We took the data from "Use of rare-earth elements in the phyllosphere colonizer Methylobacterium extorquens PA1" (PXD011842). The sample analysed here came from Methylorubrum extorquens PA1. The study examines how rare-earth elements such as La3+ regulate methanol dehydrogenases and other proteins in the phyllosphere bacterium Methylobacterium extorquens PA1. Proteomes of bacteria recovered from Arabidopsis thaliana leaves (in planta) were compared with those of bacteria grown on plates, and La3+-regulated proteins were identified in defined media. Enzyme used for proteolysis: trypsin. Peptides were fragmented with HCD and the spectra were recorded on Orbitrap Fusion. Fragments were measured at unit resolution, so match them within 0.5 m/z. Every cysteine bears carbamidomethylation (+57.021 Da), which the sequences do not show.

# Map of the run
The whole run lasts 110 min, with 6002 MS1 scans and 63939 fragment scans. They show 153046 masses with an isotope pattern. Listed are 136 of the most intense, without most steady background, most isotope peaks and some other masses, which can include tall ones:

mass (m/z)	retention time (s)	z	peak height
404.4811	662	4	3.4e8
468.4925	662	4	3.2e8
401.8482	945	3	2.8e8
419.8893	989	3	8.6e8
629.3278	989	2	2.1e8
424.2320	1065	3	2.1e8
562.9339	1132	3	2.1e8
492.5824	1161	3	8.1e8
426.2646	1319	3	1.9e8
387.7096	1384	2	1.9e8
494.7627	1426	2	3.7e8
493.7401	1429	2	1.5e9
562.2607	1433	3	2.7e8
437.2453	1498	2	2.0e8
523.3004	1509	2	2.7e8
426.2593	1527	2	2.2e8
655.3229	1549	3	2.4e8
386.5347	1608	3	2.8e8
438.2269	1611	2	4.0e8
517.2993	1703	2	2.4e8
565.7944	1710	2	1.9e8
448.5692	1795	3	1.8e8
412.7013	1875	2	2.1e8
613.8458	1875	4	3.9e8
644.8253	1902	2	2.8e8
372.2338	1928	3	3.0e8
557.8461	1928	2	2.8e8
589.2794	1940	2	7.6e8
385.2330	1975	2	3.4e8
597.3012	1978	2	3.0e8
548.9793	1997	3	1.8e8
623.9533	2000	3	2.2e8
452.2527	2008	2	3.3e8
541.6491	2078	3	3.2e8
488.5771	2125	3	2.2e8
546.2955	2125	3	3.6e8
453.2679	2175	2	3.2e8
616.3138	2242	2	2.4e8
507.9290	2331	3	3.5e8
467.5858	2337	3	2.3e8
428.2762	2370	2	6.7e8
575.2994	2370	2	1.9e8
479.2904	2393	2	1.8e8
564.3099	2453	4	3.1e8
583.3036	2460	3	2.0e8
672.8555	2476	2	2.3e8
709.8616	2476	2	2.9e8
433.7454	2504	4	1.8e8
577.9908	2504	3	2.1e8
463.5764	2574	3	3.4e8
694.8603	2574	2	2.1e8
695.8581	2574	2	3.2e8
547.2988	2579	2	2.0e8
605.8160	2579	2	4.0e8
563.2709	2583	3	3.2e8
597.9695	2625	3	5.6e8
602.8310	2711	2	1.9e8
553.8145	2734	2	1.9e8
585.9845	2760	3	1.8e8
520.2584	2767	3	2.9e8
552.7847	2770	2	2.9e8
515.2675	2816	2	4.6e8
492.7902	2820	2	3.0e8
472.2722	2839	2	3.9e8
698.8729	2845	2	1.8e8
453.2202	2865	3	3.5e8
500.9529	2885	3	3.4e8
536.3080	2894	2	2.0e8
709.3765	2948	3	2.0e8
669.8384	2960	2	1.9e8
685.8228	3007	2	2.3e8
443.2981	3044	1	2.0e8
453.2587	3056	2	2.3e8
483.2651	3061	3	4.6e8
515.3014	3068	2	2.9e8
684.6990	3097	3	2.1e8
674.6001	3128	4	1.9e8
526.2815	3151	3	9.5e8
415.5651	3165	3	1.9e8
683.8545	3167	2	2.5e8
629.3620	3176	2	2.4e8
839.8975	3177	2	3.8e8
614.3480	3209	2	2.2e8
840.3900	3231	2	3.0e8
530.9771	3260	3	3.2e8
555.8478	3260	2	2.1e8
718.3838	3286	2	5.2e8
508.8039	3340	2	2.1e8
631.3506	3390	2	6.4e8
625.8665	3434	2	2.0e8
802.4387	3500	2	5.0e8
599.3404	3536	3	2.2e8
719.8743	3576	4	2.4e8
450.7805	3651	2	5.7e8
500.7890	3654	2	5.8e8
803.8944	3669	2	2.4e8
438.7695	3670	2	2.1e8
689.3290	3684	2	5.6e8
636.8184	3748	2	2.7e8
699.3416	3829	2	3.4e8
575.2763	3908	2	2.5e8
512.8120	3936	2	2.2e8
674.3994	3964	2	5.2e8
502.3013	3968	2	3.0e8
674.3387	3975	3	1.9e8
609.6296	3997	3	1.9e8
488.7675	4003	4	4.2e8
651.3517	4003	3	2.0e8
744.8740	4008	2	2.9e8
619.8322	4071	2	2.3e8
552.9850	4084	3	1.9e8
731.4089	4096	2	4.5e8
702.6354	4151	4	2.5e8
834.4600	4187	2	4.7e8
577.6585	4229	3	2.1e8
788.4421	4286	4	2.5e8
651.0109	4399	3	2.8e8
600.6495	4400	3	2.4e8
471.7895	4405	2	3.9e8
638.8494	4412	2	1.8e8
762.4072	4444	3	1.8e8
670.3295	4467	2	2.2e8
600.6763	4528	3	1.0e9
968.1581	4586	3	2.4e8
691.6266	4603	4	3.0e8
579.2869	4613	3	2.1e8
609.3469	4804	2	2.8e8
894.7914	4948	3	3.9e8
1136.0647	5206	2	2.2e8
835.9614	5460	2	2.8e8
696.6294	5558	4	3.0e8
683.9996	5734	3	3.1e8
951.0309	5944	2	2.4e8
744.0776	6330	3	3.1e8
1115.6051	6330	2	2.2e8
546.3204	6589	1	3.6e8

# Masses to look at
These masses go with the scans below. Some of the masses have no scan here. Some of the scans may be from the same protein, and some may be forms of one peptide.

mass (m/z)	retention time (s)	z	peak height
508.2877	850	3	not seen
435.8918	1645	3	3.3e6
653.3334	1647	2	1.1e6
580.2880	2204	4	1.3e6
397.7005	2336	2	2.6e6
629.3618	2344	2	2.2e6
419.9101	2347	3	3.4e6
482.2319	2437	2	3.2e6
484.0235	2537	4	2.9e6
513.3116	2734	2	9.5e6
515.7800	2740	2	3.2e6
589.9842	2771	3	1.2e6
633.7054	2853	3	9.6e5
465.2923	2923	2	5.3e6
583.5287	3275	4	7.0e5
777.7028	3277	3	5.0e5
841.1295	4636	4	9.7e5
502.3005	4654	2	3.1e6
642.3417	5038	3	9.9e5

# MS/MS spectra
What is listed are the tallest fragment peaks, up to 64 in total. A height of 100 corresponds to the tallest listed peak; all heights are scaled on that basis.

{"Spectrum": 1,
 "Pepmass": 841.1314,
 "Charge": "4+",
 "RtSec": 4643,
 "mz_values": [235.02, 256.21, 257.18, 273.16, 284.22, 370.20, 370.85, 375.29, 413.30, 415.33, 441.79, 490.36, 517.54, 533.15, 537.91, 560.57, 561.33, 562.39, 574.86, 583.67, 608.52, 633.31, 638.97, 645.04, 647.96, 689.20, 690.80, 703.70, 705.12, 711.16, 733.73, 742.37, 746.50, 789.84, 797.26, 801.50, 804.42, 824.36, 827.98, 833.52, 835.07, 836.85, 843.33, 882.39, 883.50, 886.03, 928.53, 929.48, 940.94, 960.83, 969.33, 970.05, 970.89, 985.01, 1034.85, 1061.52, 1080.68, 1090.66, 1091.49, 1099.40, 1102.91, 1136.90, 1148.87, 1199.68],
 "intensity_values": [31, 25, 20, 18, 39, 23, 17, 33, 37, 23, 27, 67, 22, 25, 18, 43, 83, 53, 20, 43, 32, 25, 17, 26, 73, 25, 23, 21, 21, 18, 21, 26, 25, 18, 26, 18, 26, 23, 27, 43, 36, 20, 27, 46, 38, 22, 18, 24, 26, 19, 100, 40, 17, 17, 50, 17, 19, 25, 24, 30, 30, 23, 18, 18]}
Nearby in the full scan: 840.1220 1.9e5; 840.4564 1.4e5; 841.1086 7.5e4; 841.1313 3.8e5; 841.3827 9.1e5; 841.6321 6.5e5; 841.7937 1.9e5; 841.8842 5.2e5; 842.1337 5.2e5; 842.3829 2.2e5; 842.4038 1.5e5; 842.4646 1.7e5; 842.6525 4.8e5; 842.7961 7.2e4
Possible sequences:
  HPFPENCPWEMGPEDHLQVDLSNAADTVR (confidence 99%)
Peak assignments: {"235.02": "b2", "256.21": "y2-18", "375.29": "y3", "441.79": "b7^2+", "490.36": "y4", "561.33": "y5", "583.67": "b9^2+", "608.52": "b5", "645.04": "y12^2+", "647.96": "b10^2+", "746.50": "y7", "833.52": "y8", "836.85": "parent-18^4+", "882.39": "b7", "929.48": "y9-17", "940.94": "y17^2+", "969.33": "y18^2+", "1034.85": "y19^2+", "1061.52": "y10", "1099.40": "y20^2+", "1199.68": "b20-18^2+"}

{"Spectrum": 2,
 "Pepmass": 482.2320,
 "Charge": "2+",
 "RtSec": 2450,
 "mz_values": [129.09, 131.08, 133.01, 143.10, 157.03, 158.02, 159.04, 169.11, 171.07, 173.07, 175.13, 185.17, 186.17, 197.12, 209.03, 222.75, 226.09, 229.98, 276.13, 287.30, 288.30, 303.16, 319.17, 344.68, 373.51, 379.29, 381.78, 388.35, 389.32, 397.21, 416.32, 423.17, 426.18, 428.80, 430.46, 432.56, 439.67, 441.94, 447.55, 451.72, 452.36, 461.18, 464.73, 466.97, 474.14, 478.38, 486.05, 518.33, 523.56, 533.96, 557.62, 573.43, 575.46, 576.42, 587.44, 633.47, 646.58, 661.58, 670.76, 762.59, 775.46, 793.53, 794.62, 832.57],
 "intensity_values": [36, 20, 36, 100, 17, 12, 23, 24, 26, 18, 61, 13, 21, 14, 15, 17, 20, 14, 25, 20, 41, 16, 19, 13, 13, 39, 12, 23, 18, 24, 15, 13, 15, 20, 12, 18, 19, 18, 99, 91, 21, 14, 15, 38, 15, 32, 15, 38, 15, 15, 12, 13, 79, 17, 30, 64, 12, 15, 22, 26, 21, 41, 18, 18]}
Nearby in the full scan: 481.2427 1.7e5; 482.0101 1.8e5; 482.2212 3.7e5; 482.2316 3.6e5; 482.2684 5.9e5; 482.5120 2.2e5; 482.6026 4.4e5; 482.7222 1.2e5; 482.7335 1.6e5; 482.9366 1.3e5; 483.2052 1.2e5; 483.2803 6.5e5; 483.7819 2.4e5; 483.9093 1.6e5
Possible sequences:
  GLCDELTR (confidence 99%)
Peak assignments: {"143.10": "a2", "171.07": "b2", "175.13": "y1", "276.13": "y2", "303.16": "a3", "518.33": "y4", "575.46": "b5", "576.42": "b5 M+1", "633.47": "y5", "793.53": "y6", "794.62": "y6 M+1"}

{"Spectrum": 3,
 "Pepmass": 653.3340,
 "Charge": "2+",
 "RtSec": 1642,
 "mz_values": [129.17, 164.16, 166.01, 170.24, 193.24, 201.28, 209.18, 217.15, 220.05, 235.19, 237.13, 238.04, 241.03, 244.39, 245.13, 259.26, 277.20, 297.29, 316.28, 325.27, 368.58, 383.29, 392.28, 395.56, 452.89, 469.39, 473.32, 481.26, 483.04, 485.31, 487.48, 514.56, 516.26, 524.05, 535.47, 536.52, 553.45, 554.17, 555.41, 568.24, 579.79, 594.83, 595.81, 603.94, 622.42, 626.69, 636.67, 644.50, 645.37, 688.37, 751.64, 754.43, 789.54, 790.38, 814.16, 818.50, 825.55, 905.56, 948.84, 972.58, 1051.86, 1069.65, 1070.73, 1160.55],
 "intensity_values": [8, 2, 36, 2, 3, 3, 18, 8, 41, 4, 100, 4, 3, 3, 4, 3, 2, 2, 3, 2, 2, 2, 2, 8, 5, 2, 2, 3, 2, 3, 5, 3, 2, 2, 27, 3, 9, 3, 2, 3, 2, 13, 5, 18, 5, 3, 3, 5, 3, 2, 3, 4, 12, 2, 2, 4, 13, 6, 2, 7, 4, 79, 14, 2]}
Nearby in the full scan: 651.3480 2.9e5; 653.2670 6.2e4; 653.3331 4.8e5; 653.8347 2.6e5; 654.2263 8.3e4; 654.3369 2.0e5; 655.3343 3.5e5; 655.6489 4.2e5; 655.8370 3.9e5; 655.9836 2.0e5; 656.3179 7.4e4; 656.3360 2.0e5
Possible sequences:
  VHPFAGAAYGTSK (confidence 99%)
Peak assignments: {"129.17": "y1-18", "209.18": "a2", "217.15": "y2-17", "237.13": "b2", "316.28": "b3-18", "392.28": "y4", "481.26": "b4", "535.47": "y11^2+", "555.41": "y5", "594.83": "y12-18^2+", "603.94": "y12^2+", "644.50": "parent-18^2+", "754.43": "y8", "825.55": "y9", "972.58": "y10", "1069.65": "y11", "1070.73": "y11 M+1"}

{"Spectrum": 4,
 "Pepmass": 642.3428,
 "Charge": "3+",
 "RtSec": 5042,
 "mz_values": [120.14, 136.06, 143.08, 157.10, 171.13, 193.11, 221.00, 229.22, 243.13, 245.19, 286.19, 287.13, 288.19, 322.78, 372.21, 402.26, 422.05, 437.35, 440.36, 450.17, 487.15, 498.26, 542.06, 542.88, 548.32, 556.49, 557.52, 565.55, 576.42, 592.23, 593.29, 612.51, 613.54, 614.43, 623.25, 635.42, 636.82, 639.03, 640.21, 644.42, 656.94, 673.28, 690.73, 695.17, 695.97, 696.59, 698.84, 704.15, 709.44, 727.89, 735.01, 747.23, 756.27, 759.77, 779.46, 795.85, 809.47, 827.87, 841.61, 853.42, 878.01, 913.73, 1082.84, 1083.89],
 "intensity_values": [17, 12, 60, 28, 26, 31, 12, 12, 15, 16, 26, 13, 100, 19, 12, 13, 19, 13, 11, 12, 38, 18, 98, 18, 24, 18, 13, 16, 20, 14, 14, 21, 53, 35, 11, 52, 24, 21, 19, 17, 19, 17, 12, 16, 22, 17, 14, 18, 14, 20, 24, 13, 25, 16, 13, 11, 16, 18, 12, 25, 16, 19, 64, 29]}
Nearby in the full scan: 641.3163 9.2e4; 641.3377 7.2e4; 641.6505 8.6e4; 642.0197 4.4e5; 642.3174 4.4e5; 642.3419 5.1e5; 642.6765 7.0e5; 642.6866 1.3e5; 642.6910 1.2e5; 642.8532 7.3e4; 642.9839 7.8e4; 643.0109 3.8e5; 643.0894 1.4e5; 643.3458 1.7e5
Possible sequences:
  VADENQWPLIDLKDLR (confidence 99%)
Peak assignments: {"143.08": "a2", "157.10": "y1-18", "171.13": "b2", "286.19": "b3", "288.19": "y2", "322.78": "y5^2+", "542.06": "y9^2+", "644.42": "y5", "698.84": "y11^2+", "756.27": "y12^2+", "878.01": "y14^2+", "913.73": "y15^2+", "1082.84": "y9", "1083.89": "y9 M+1"}

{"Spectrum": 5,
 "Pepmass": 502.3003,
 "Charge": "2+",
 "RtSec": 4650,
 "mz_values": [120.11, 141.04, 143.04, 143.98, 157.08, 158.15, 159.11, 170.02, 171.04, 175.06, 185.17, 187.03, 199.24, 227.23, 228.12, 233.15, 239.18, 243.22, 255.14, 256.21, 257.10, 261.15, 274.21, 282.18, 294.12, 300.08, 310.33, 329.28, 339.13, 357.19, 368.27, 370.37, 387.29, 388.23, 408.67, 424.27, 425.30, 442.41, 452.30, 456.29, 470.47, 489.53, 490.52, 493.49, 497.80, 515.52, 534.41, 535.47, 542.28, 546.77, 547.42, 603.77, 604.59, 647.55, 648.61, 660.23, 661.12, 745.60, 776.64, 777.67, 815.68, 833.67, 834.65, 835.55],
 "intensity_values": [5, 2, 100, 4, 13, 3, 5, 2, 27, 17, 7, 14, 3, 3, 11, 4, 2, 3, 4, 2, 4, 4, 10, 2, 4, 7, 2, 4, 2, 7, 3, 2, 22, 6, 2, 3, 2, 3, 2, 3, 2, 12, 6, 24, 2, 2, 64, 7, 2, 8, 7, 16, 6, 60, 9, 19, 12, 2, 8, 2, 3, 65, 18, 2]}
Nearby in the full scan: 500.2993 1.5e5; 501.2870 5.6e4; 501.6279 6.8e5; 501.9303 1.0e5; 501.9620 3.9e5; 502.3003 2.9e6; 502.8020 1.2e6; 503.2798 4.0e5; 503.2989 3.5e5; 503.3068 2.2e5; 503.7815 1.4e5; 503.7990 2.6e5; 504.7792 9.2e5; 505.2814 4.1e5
Possible sequences:
  GLGELFIVR (confidence 99%)
Peak assignments: {"120.11": "immonium F", "143.04": "a2", "157.08": "y1-18", "171.04": "b2", "175.06": "y1", "228.12": "b3", "257.10": "y2-17", "274.21": "y2", "339.13": "b4-18", "357.19": "b4", "387.29": "y3", "388.23": "y3 M+1", "452.30": "b5-18", "470.47": "b5", "493.49": "parent-18^2+", "534.41": "y4", "535.47": "y4 M+1", "647.55": "y5", "648.61": "y5 M+1", "776.64": "y6", "777.67": "y6 M+1", "833.67": "y7", "834.65": "y7 M+1"}

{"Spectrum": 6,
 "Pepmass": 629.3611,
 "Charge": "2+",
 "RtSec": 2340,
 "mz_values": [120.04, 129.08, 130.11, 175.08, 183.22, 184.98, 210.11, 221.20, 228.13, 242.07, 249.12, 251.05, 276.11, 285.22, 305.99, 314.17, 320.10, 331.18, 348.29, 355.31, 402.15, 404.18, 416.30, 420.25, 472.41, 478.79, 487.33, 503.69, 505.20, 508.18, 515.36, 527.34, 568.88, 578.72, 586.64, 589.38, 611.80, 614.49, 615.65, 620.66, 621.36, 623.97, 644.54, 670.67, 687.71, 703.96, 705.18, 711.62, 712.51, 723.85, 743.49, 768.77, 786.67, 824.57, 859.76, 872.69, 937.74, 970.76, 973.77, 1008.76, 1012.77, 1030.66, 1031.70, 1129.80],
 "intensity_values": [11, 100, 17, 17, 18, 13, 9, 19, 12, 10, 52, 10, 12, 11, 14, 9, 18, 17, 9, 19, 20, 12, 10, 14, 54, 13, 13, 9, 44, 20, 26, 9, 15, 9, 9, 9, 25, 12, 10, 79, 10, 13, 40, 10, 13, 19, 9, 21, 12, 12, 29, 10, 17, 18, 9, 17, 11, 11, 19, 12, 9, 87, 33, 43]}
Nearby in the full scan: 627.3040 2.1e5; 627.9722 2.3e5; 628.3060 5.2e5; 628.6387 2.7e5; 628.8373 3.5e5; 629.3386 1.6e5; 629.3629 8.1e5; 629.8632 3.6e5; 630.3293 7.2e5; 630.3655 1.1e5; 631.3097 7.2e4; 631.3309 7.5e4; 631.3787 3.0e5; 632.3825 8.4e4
Possible sequences:
  KVGTEVGDAILR (confidence 99%)
Peak assignments: {"175.08": "y1", "228.13": "b2", "285.22": "b3", "472.41": "y4", "487.33": "a5 or y9^2+", "515.36": "b5", "614.49": "b6", "620.66": "parent-18^2+", "644.54": "y6", "743.49": "y7", "786.67": "b8", "872.69": "y8", "970.76": "b10", "973.77": "y9", "1030.66": "y10", "1031.70": "y10 M+1", "1129.80": "y11"}

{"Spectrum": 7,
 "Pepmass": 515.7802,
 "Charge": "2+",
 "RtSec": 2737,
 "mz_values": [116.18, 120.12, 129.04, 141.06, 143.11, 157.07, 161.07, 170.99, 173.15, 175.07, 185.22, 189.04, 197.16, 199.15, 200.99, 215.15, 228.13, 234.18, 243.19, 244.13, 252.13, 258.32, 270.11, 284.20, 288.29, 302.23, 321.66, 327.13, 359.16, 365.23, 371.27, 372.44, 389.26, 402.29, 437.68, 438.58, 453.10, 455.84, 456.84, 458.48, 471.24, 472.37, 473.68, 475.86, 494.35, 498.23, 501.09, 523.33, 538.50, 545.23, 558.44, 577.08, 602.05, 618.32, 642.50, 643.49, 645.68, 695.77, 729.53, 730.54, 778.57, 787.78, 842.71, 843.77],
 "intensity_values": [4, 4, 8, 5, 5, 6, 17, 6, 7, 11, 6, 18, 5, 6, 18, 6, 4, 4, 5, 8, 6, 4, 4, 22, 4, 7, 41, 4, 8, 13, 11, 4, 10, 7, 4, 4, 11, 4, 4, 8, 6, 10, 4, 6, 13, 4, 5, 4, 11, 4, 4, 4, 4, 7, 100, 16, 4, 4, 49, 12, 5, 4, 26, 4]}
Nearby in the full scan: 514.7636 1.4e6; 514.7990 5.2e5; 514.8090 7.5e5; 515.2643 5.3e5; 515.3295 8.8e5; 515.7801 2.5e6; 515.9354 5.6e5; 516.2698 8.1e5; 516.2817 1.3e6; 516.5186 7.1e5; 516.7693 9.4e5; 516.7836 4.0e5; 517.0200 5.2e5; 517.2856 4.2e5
Possible sequences:
  TSLSPADALR (confidence 99%)
Peak assignments: {"161.07": "a2", "175.07": "y1", "189.04": "b2", "284.20": "b3-18", "288.29": "y2", "302.23": "b3", "321.66": "y6^2+", "359.16": "y3", "365.23": "y7^2+", "371.27": "b4-18", "372.44": "b4-18 M+1", "389.26": "b4", "545.23": "y5", "642.50": "y6", "643.49": "y6 M+1", "729.53": "y7", "730.54": "y7 M+1", "842.71": "y8", "843.77": "y8 M+1"}

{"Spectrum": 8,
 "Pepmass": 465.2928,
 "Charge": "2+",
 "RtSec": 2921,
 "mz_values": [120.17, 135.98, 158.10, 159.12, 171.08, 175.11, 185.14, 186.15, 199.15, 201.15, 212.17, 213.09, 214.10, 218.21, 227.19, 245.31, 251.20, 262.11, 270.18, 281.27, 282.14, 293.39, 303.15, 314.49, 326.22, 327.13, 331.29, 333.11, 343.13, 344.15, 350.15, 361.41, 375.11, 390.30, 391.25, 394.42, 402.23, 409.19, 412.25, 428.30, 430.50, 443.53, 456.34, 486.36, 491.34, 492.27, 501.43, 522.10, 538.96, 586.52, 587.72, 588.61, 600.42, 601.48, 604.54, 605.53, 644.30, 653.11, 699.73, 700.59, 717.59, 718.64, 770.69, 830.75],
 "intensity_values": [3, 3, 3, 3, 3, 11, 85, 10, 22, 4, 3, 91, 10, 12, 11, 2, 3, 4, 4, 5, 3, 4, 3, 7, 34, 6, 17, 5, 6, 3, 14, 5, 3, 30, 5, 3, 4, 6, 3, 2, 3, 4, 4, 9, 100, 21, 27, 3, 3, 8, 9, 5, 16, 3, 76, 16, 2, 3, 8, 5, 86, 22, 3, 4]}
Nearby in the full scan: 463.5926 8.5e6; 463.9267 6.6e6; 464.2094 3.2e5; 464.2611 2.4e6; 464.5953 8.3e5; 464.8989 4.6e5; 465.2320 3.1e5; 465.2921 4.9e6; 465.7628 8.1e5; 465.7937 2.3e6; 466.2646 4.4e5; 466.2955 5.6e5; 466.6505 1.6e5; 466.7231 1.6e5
Possible sequences:
  VLLLTGASR (confidence 99%)
Peak assignments: {"158.10": "y1-17", "175.11": "y1", "185.14": "a2", "213.09": "b2", "262.11": "y2", "326.22": "b3", "390.30": "y4", "391.25": "y4 M+1", "491.34": "y5", "492.27": "y5 M+1", "586.52": "y6-18", "604.54": "y6", "605.53": "y6 M+1", "717.59": "y7", "718.64": "y7 M+1"}

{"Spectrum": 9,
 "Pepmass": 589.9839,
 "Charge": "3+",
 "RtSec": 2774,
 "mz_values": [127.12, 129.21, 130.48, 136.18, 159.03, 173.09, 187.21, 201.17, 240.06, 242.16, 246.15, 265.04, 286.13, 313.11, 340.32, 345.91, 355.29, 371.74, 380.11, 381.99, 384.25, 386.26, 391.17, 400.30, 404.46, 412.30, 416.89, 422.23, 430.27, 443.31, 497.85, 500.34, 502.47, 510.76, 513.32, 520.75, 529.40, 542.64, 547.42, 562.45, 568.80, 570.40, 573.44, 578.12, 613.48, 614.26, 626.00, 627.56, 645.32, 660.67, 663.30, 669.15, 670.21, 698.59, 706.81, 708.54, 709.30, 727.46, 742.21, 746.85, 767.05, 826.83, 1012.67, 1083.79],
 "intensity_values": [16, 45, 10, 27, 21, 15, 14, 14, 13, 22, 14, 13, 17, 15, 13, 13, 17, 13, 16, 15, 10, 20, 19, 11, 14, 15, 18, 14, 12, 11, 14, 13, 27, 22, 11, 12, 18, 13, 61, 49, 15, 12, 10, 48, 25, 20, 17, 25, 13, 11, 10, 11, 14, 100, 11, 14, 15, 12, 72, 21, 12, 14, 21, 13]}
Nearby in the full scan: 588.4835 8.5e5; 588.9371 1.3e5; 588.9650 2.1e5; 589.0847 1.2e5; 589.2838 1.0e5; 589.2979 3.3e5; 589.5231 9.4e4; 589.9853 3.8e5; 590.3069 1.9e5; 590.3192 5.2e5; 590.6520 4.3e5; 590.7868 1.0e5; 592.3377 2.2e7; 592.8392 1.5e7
Possible sequences:
  GDLSGLAAAGEAKPHFVK (confidence 99%)
Peak assignments: {"129.21": "y1-18", "173.09": "b2", "246.15": "y2", "286.13": "b3", "355.29": "b4-18", "412.30": "b5-18", "430.27": "b5", "513.32": "y4-17", "542.64": "y10^2+", "562.45": "b13-18^2+", "578.12": "y11^2+", "613.48": "y12^2+", "627.56": "y5", "670.21": "y13^2+", "698.59": "y14^2+", "742.21": "y15^2+", "1012.67": "y9", "1083.79": "y10"}

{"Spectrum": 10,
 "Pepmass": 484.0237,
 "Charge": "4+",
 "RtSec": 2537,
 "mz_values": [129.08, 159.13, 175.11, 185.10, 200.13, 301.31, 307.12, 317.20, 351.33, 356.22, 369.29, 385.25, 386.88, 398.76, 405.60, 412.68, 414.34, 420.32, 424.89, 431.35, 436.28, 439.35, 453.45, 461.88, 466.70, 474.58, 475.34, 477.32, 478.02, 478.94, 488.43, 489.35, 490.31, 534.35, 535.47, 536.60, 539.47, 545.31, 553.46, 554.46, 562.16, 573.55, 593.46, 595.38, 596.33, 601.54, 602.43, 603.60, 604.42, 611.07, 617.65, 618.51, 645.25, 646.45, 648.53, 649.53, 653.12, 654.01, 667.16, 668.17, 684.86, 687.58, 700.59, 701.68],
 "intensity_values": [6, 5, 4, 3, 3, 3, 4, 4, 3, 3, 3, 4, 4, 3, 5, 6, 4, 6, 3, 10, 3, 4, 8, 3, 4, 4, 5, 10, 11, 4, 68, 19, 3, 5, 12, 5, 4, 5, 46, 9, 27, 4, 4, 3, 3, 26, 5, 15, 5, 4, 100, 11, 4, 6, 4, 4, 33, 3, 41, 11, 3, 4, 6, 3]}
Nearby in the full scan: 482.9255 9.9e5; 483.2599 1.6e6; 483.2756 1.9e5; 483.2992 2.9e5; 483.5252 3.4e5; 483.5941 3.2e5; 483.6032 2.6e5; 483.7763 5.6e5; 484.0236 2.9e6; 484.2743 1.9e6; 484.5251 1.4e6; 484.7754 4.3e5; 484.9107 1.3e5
Possible sequences:
  TRRPPPSLAEQVIGNAAR (confidence 99%)
Peak assignments: {"431.35": "y4", "453.45": "b8^2+", "488.43": "y5", "489.35": "y5 M+1", "553.46": "b10^2+", "601.54": "y6", "602.43": "y6 M+1", "617.65": "b11^2+", "667.16": "b12^2+", "700.59": "y7", "701.68": "y7 M+1"}

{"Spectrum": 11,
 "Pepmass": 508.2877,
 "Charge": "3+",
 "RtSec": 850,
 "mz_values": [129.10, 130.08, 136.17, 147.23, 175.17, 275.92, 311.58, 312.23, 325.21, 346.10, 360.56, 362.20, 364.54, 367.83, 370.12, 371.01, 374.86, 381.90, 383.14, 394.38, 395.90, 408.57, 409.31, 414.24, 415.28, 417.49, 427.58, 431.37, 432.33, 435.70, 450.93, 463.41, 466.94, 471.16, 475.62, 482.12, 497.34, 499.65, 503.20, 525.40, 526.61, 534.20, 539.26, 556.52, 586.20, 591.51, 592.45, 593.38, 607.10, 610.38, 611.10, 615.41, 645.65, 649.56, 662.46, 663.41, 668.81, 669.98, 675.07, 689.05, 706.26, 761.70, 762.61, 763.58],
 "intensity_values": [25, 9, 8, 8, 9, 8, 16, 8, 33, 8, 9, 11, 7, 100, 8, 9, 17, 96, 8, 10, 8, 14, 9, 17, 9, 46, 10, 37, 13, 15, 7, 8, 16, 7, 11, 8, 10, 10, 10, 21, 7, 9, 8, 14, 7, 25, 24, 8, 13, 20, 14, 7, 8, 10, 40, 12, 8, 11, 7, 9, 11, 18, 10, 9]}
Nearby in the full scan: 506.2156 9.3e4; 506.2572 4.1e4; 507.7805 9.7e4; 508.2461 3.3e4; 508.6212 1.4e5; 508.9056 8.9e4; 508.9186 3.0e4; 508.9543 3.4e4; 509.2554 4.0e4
Possible sequences:
  LANRHGLVAGATGTGK (confidence 99%)
Peak assignments: {"147.23": "y1", "325.21": "b6^2+", "362.20": "y4", "431.37": "b8^2+", "463.41": "y5", "534.20": "y6", "591.51": "y7", "649.56": "b6", "662.46": "y8", "663.41": "y8 M+1", "669.98": "y14^2+", "689.05": "b15^2+", "761.70": "y9"}

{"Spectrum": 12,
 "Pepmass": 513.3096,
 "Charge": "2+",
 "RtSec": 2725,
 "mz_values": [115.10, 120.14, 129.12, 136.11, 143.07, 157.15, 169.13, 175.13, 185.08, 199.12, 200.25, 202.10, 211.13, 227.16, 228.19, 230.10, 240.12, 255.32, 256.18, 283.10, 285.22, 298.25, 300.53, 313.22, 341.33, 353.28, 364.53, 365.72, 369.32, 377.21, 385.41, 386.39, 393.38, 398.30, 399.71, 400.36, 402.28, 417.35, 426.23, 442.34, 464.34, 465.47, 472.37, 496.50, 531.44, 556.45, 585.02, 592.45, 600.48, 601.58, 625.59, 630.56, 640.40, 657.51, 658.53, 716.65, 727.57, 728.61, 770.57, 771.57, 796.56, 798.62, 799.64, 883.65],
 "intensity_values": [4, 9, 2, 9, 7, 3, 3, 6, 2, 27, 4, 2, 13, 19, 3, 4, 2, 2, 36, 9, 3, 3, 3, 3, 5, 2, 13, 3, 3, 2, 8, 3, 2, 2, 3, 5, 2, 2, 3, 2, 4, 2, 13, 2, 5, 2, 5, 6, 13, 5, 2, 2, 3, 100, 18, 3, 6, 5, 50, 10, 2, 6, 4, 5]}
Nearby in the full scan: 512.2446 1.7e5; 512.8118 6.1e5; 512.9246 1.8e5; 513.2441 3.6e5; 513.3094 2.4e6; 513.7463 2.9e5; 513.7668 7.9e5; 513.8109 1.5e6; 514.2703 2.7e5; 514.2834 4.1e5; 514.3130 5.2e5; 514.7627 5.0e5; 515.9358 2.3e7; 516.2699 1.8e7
Possible sequences:
  AAIIGQSPLR (confidence 99%)
Peak assignments: {"115.10": "a2", "143.07": "b2", "157.15": "y1-18", "175.13": "y1", "256.18": "b3", "341.33": "a4", "369.32": "b4", "385.41": "y3", "386.39": "y3 M+1", "426.23": "b5", "472.37": "y4", "600.48": "y5", "601.58": "y5 M+1", "640.40": "y6-17", "657.51": "y6", "658.53": "y6 M+1", "770.57": "y7", "771.57": "y7 M+1", "883.65": "y8"}

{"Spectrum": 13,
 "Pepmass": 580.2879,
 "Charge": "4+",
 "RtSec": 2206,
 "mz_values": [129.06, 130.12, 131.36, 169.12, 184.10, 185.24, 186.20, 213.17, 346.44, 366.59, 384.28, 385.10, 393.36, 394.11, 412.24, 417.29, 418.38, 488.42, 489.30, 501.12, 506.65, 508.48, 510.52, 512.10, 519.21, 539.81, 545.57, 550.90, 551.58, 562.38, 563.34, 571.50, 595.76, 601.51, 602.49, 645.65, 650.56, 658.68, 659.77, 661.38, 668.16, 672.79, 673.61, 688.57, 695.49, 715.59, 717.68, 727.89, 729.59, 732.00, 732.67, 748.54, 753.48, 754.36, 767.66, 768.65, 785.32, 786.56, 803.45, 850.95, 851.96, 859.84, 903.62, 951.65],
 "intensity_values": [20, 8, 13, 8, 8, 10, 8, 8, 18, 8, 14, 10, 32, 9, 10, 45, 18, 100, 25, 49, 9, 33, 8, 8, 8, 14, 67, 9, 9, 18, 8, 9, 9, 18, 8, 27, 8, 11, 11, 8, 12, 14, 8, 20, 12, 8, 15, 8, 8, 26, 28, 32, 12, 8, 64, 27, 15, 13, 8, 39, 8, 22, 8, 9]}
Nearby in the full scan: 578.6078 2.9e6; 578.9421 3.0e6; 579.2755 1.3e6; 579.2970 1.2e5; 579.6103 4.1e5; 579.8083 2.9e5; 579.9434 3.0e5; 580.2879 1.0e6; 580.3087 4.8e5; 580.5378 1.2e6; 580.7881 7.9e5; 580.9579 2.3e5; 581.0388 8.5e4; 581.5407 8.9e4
Possible sequences:
  LMKEGNENFRNEAPSLAANGR (confidence 99%)
Peak assignments: {"346.44": "y3", "393.36": "y8^2+", "417.29": "y4", "418.38": "y4 M+1", "488.42": "y5", "489.30": "y5 M+1", "512.10": "b13^3+", "601.51": "y6", "602.49": "y6 M+1", "658.68": "b11-18^2+ or b18^3+", "688.57": "y7", "732.00": "b12^2+", "767.66": "b13^2+", "859.84": "b15^2+", "951.65": "b17^2+"}

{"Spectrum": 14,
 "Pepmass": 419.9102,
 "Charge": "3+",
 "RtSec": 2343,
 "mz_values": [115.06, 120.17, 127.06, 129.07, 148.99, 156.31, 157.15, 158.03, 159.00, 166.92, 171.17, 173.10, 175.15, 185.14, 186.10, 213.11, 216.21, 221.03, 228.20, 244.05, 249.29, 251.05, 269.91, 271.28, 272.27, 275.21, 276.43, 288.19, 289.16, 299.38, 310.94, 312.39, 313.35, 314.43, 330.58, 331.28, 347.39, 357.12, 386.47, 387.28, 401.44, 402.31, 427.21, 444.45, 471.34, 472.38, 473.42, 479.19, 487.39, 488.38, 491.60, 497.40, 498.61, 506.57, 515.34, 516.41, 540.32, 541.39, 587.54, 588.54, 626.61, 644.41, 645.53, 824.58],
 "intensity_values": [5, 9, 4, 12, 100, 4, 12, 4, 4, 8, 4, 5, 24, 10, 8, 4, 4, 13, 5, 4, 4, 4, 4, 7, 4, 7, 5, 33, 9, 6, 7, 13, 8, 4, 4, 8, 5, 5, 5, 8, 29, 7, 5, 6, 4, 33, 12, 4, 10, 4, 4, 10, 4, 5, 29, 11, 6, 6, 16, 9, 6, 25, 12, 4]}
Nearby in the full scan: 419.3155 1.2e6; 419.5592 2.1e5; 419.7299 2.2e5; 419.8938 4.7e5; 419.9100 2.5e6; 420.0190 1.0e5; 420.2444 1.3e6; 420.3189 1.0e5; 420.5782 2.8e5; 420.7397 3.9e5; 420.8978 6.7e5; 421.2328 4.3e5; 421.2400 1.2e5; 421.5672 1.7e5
Same neutral mass as scan 6, in a different charge state and at about the same time. Shared peaks include that scan's b2, b5, y1, y4 and y6.
Possible sequences:
  KVGTEVGDAILR (confidence 99%)
Peak assignments: {"157.15": "y1-18", "175.15": "y1", "228.20": "b2", "288.19": "y2", "401.44": "y3", "402.31": "y3 M+1", "472.38": "y4", "473.42": "y4 M+1", "487.39": "y9^2+ or a5", "497.40": "b5-18", "515.34": "b5", "516.41": "b5 M+1", "587.54": "y5", "644.41": "y6", "645.53": "y6 M+1"}

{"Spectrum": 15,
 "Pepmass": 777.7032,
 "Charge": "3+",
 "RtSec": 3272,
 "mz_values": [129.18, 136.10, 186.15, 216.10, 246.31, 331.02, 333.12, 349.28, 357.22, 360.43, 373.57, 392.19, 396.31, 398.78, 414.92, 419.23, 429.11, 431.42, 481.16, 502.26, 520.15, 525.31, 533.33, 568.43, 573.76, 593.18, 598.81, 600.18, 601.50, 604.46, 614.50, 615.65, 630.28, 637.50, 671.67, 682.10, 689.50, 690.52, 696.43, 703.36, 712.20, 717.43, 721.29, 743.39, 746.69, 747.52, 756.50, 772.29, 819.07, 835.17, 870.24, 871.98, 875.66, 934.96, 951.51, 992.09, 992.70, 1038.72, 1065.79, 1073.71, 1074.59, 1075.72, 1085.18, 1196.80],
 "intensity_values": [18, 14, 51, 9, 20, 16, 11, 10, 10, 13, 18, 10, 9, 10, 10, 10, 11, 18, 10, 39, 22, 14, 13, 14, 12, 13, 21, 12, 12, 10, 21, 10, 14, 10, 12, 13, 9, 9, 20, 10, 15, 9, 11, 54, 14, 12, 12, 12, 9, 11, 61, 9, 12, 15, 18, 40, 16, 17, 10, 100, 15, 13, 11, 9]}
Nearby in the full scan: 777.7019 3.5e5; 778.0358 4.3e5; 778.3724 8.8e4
Possible sequences:
  GKYDEAIDNESAYEMLAQRK (confidence 99%)
Peak assignments: {"129.18": "y1-18", "136.10": "immonium Y", "186.15": "b2", "333.12": "b6^2+", "349.28": "b3", "431.42": "y3", "502.26": "y4", "520.15": "y8^2+", "568.43": "b10^2+", "598.81": "y10^2+", "746.69": "y6", "870.24": "y15^2+", "875.66": "y7", "992.09": "y17^2+", "1038.72": "y8", "1073.71": "y18^2+", "1196.80": "y10"}

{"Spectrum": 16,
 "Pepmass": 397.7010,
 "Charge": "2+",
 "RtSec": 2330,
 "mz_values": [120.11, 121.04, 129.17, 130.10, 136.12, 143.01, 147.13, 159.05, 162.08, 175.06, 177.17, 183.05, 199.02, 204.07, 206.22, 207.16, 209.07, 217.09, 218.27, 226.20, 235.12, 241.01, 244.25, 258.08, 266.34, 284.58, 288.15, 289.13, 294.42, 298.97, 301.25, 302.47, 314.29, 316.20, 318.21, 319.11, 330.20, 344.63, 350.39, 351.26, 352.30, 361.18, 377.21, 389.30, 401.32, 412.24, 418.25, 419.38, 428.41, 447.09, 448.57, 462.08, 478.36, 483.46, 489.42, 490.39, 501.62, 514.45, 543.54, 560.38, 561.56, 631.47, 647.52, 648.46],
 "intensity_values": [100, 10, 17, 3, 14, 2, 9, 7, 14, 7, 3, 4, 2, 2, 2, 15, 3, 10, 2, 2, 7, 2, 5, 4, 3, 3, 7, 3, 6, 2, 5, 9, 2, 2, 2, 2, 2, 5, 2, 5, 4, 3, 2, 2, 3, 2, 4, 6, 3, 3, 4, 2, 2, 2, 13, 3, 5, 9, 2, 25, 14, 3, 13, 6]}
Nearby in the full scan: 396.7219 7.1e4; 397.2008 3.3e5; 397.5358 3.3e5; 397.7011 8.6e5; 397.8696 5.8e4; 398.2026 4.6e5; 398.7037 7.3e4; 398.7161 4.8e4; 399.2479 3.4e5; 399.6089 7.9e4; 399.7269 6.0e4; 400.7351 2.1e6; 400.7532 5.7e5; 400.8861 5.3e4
Possible sequences:
  FSAAGWR (confidence 99%)
Peak assignments: {"175.06": "y1", "207.16": "a2", "217.09": "b2-18", "235.12": "b2", "288.15": "b3-18", "361.18": "y2", "377.21": "b4", "418.25": "y3", "489.42": "y4", "490.39": "y4 M+1", "560.38": "y5", "647.52": "y6", "648.46": "y6 M+1"}

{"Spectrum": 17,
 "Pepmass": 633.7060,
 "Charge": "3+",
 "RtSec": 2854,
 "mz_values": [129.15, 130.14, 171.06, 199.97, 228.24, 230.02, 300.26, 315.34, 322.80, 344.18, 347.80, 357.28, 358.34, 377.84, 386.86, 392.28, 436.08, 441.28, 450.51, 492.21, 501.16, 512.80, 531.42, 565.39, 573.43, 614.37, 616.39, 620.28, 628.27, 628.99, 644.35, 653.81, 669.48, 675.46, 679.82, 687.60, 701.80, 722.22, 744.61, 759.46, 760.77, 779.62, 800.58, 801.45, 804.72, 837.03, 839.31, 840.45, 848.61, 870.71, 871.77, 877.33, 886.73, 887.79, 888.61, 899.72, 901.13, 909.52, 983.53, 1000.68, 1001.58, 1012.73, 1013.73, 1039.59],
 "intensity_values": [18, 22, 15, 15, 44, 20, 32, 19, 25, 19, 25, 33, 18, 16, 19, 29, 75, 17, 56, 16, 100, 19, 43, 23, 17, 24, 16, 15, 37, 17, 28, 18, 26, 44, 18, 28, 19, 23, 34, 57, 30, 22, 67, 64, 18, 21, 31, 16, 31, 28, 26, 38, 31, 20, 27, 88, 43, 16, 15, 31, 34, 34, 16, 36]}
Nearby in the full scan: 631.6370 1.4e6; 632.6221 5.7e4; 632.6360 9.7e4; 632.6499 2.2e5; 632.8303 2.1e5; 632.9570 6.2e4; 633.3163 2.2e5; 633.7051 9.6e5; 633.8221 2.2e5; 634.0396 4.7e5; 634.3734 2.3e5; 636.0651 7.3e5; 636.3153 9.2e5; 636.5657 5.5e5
Possible sequences:
  RLTTQSLVIQDALKQGK (confidence 99%)
Peak assignments: {"129.15": "a1 or y1-18", "130.14": "y1-17", "322.80": "y6^2+", "450.51": "b8^2+", "501.16": "y9^2+", "573.43": "y5", "669.48": "b6-18", "687.60": "b6", "759.46": "y7", "800.58": "b7", "848.61": "b15^2+", "877.33": "b16^2+", "899.72": "b8", "1000.68": "y9", "1012.73": "b9", "1013.73": "b9 M+1"}

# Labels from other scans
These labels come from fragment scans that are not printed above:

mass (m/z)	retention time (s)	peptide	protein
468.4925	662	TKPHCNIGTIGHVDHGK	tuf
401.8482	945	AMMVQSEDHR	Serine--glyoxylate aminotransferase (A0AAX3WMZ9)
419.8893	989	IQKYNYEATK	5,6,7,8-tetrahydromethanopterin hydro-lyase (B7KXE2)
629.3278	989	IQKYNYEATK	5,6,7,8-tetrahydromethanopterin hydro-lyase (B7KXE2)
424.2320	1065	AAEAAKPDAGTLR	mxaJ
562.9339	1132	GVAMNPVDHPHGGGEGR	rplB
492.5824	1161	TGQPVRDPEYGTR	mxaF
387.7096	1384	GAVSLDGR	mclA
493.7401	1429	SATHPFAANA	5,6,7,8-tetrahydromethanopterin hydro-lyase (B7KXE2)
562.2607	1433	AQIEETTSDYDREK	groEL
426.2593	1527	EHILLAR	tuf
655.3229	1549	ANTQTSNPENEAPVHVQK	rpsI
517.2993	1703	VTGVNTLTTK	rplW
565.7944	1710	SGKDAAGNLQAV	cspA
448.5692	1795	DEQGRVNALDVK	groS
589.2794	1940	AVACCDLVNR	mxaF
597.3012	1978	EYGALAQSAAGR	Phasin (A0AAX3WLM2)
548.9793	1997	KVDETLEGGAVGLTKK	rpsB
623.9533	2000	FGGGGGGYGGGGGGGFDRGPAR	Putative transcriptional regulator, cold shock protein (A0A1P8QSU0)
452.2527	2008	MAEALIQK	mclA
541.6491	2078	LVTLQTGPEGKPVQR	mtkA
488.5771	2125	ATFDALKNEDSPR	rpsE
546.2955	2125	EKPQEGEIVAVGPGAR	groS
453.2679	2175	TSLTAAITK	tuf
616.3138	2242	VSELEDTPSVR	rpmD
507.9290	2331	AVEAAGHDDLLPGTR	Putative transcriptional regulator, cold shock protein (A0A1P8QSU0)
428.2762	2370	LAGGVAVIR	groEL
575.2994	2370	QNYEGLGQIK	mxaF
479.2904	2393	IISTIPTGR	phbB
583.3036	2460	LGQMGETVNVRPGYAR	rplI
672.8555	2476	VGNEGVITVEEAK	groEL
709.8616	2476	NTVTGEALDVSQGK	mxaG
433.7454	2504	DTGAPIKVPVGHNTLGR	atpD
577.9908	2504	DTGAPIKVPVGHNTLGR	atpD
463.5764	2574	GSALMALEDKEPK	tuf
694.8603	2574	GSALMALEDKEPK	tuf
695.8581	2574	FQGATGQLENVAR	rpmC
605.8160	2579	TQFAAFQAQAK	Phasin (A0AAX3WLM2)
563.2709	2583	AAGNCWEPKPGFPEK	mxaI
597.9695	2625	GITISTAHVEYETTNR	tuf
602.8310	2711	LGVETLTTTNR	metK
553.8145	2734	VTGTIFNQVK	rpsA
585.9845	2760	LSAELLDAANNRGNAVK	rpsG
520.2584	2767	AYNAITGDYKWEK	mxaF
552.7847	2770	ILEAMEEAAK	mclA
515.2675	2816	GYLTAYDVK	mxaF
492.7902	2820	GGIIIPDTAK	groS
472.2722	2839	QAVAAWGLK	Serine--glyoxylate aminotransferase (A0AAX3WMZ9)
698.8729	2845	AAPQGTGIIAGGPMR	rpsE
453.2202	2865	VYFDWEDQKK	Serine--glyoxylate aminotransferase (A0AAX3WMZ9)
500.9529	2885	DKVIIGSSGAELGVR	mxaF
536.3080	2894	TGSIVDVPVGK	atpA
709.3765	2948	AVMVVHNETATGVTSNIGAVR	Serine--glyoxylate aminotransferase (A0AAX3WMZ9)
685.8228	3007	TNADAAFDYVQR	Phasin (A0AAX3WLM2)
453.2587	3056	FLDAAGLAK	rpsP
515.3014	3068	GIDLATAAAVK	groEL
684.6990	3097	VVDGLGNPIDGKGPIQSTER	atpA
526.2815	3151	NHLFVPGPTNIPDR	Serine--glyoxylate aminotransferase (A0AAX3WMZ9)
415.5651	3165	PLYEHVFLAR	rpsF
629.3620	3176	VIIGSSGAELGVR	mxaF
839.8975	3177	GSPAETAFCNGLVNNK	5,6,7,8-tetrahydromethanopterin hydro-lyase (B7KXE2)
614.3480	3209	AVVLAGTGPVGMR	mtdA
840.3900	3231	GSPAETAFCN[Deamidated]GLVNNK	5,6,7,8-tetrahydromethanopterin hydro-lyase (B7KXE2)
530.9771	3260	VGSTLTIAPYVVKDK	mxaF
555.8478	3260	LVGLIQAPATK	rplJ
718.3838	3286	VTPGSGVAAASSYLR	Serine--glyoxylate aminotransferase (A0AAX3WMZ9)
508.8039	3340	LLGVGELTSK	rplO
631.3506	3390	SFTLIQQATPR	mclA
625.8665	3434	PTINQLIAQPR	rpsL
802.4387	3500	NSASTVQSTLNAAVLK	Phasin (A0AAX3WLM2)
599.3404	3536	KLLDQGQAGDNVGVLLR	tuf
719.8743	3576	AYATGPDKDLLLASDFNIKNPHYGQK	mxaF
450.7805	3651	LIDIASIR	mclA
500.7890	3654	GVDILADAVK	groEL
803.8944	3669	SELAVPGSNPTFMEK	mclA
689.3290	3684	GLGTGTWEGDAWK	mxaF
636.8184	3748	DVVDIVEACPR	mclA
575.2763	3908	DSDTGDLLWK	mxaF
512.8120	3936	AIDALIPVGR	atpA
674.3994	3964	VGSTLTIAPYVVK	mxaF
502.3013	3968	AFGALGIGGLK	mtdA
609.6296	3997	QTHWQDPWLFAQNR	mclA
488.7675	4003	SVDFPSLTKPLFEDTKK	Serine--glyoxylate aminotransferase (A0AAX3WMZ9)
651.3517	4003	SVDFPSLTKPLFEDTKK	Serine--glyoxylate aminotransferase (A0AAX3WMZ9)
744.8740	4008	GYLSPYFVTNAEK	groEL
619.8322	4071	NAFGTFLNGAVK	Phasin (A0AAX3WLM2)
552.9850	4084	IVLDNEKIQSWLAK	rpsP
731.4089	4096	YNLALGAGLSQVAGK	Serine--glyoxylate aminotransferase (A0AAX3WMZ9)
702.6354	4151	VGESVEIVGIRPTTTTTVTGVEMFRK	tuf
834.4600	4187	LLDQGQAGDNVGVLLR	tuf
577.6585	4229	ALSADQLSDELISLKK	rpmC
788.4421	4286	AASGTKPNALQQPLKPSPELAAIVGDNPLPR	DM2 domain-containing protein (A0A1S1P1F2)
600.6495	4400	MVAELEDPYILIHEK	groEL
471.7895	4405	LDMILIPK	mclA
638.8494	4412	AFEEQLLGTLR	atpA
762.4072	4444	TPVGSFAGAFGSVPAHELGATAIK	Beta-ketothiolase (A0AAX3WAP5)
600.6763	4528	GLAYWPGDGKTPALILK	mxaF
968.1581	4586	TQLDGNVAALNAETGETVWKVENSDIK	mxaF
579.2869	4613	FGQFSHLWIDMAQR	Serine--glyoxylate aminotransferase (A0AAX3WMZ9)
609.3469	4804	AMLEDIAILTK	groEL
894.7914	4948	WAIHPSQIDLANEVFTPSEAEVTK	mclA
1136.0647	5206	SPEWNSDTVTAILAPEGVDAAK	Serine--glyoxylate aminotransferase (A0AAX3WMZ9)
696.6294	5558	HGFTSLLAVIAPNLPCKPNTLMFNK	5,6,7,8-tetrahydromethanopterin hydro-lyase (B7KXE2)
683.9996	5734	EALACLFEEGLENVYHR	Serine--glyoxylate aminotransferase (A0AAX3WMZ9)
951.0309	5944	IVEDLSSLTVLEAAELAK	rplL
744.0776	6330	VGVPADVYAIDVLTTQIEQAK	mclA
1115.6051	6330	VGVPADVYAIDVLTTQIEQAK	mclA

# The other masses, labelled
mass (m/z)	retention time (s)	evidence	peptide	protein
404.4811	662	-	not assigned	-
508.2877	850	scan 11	LANRHGLVAGATGTGK	Helicase HerA-like C-terminal domain-containing protein (B7KSH5)
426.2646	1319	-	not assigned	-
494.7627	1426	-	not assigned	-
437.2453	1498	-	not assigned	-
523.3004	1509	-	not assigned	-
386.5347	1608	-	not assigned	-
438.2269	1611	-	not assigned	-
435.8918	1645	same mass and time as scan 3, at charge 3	VHPFAGAAYGTSK	fixR
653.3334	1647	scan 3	VHPFAGAAYGTSK	fixR
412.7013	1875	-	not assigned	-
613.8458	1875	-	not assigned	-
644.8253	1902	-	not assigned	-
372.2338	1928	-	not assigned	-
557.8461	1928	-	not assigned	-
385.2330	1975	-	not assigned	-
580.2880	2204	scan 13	LMKEGNENFRNEAPSLAANGR	Carbonic anhydrase (A0A1S1NY64)
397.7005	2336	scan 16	FSAAGWR	fixR
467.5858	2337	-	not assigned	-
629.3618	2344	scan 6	KVGTEVGDAILR	Helicase HerA-like C-terminal domain-containing protein (B7KSH5)
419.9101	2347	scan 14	KVGTEVGDAILR	Helicase HerA-like C-terminal domain-containing protein (B7KSH5)
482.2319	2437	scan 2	GLCDELTR	fixR
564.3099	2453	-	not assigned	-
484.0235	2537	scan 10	TRRPPPSLAEQVIGNAAR	Helicase HerA-like C-terminal domain-containing protein (B7KSH5)
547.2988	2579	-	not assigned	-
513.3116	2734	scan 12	AAIIGQSPLR	Helicase HerA-like C-terminal domain-containing protein (B7KSH5)
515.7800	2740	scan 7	TSLSPADALR	Carbonic anhydrase (A0A1S1NY64)
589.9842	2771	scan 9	GDLSGLAAAGEAKPHFVK	Helicase HerA-like C-terminal domain-containing protein (B7KSH5)
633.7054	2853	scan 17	RLTTQSLVIQDALKQGK	Carbonic anhydrase (A0A1S1NY64)
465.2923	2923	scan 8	VLLLTGASR	fixR
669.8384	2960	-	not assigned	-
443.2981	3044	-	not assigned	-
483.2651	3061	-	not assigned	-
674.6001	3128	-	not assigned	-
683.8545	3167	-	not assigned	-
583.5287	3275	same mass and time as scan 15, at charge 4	GKYDEAIDNESAYEMLAQRK	Helicase HerA-like C-terminal domain-containing protein (B7KSH5)
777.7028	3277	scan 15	GKYDEAIDNESAYEMLAQRK	Helicase HerA-like C-terminal domain-containing protein (B7KSH5)
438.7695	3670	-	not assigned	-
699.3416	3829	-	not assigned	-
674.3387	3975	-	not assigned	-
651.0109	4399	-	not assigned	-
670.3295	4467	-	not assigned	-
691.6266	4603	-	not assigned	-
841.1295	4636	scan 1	HPFPENCPWEMGPEDHLQVDLSNAADTVR	fixR
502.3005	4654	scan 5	GLGELFIVR	Carbonic anhydrase (A0A1S1NY64)
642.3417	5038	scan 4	VADENQWPLIDLKDLR	Helicase HerA-like C-terminal domain-containing protein (B7KSH5)
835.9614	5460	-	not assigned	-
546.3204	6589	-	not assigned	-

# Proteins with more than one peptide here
- Scans 1, 2, 3, 8 and 16: 5 peptides of Short-chain dehydrogenase/reductase SDR (fixR, A0A2N9AK72, Methylorubrum extorquens). These scans cover residues 10-18, 28-34, 41-69, 131-138 and 154-166 of its 250 residues.
- Scans 4, 6, 9, 10, 11, 12, 14 and 15: 7 peptides of Helicase HerA-like C-terminal domain-containing protein (Mchl_4878, B7KSH5, Methylorubrum extorquens). These scans cover residues 27-42, 67-84, 145-160, 401-430, 479-496 and 501-512 of its 521 residues.
- Scans 5, 7, 13 and 17: 4 peptides of Carbonic anhydrase (BK022_17445, A0A1S1NY64, Methylorubrum extorquens). These scans cover residues 48-78, 111-119 and 209-225 of its 246 residues.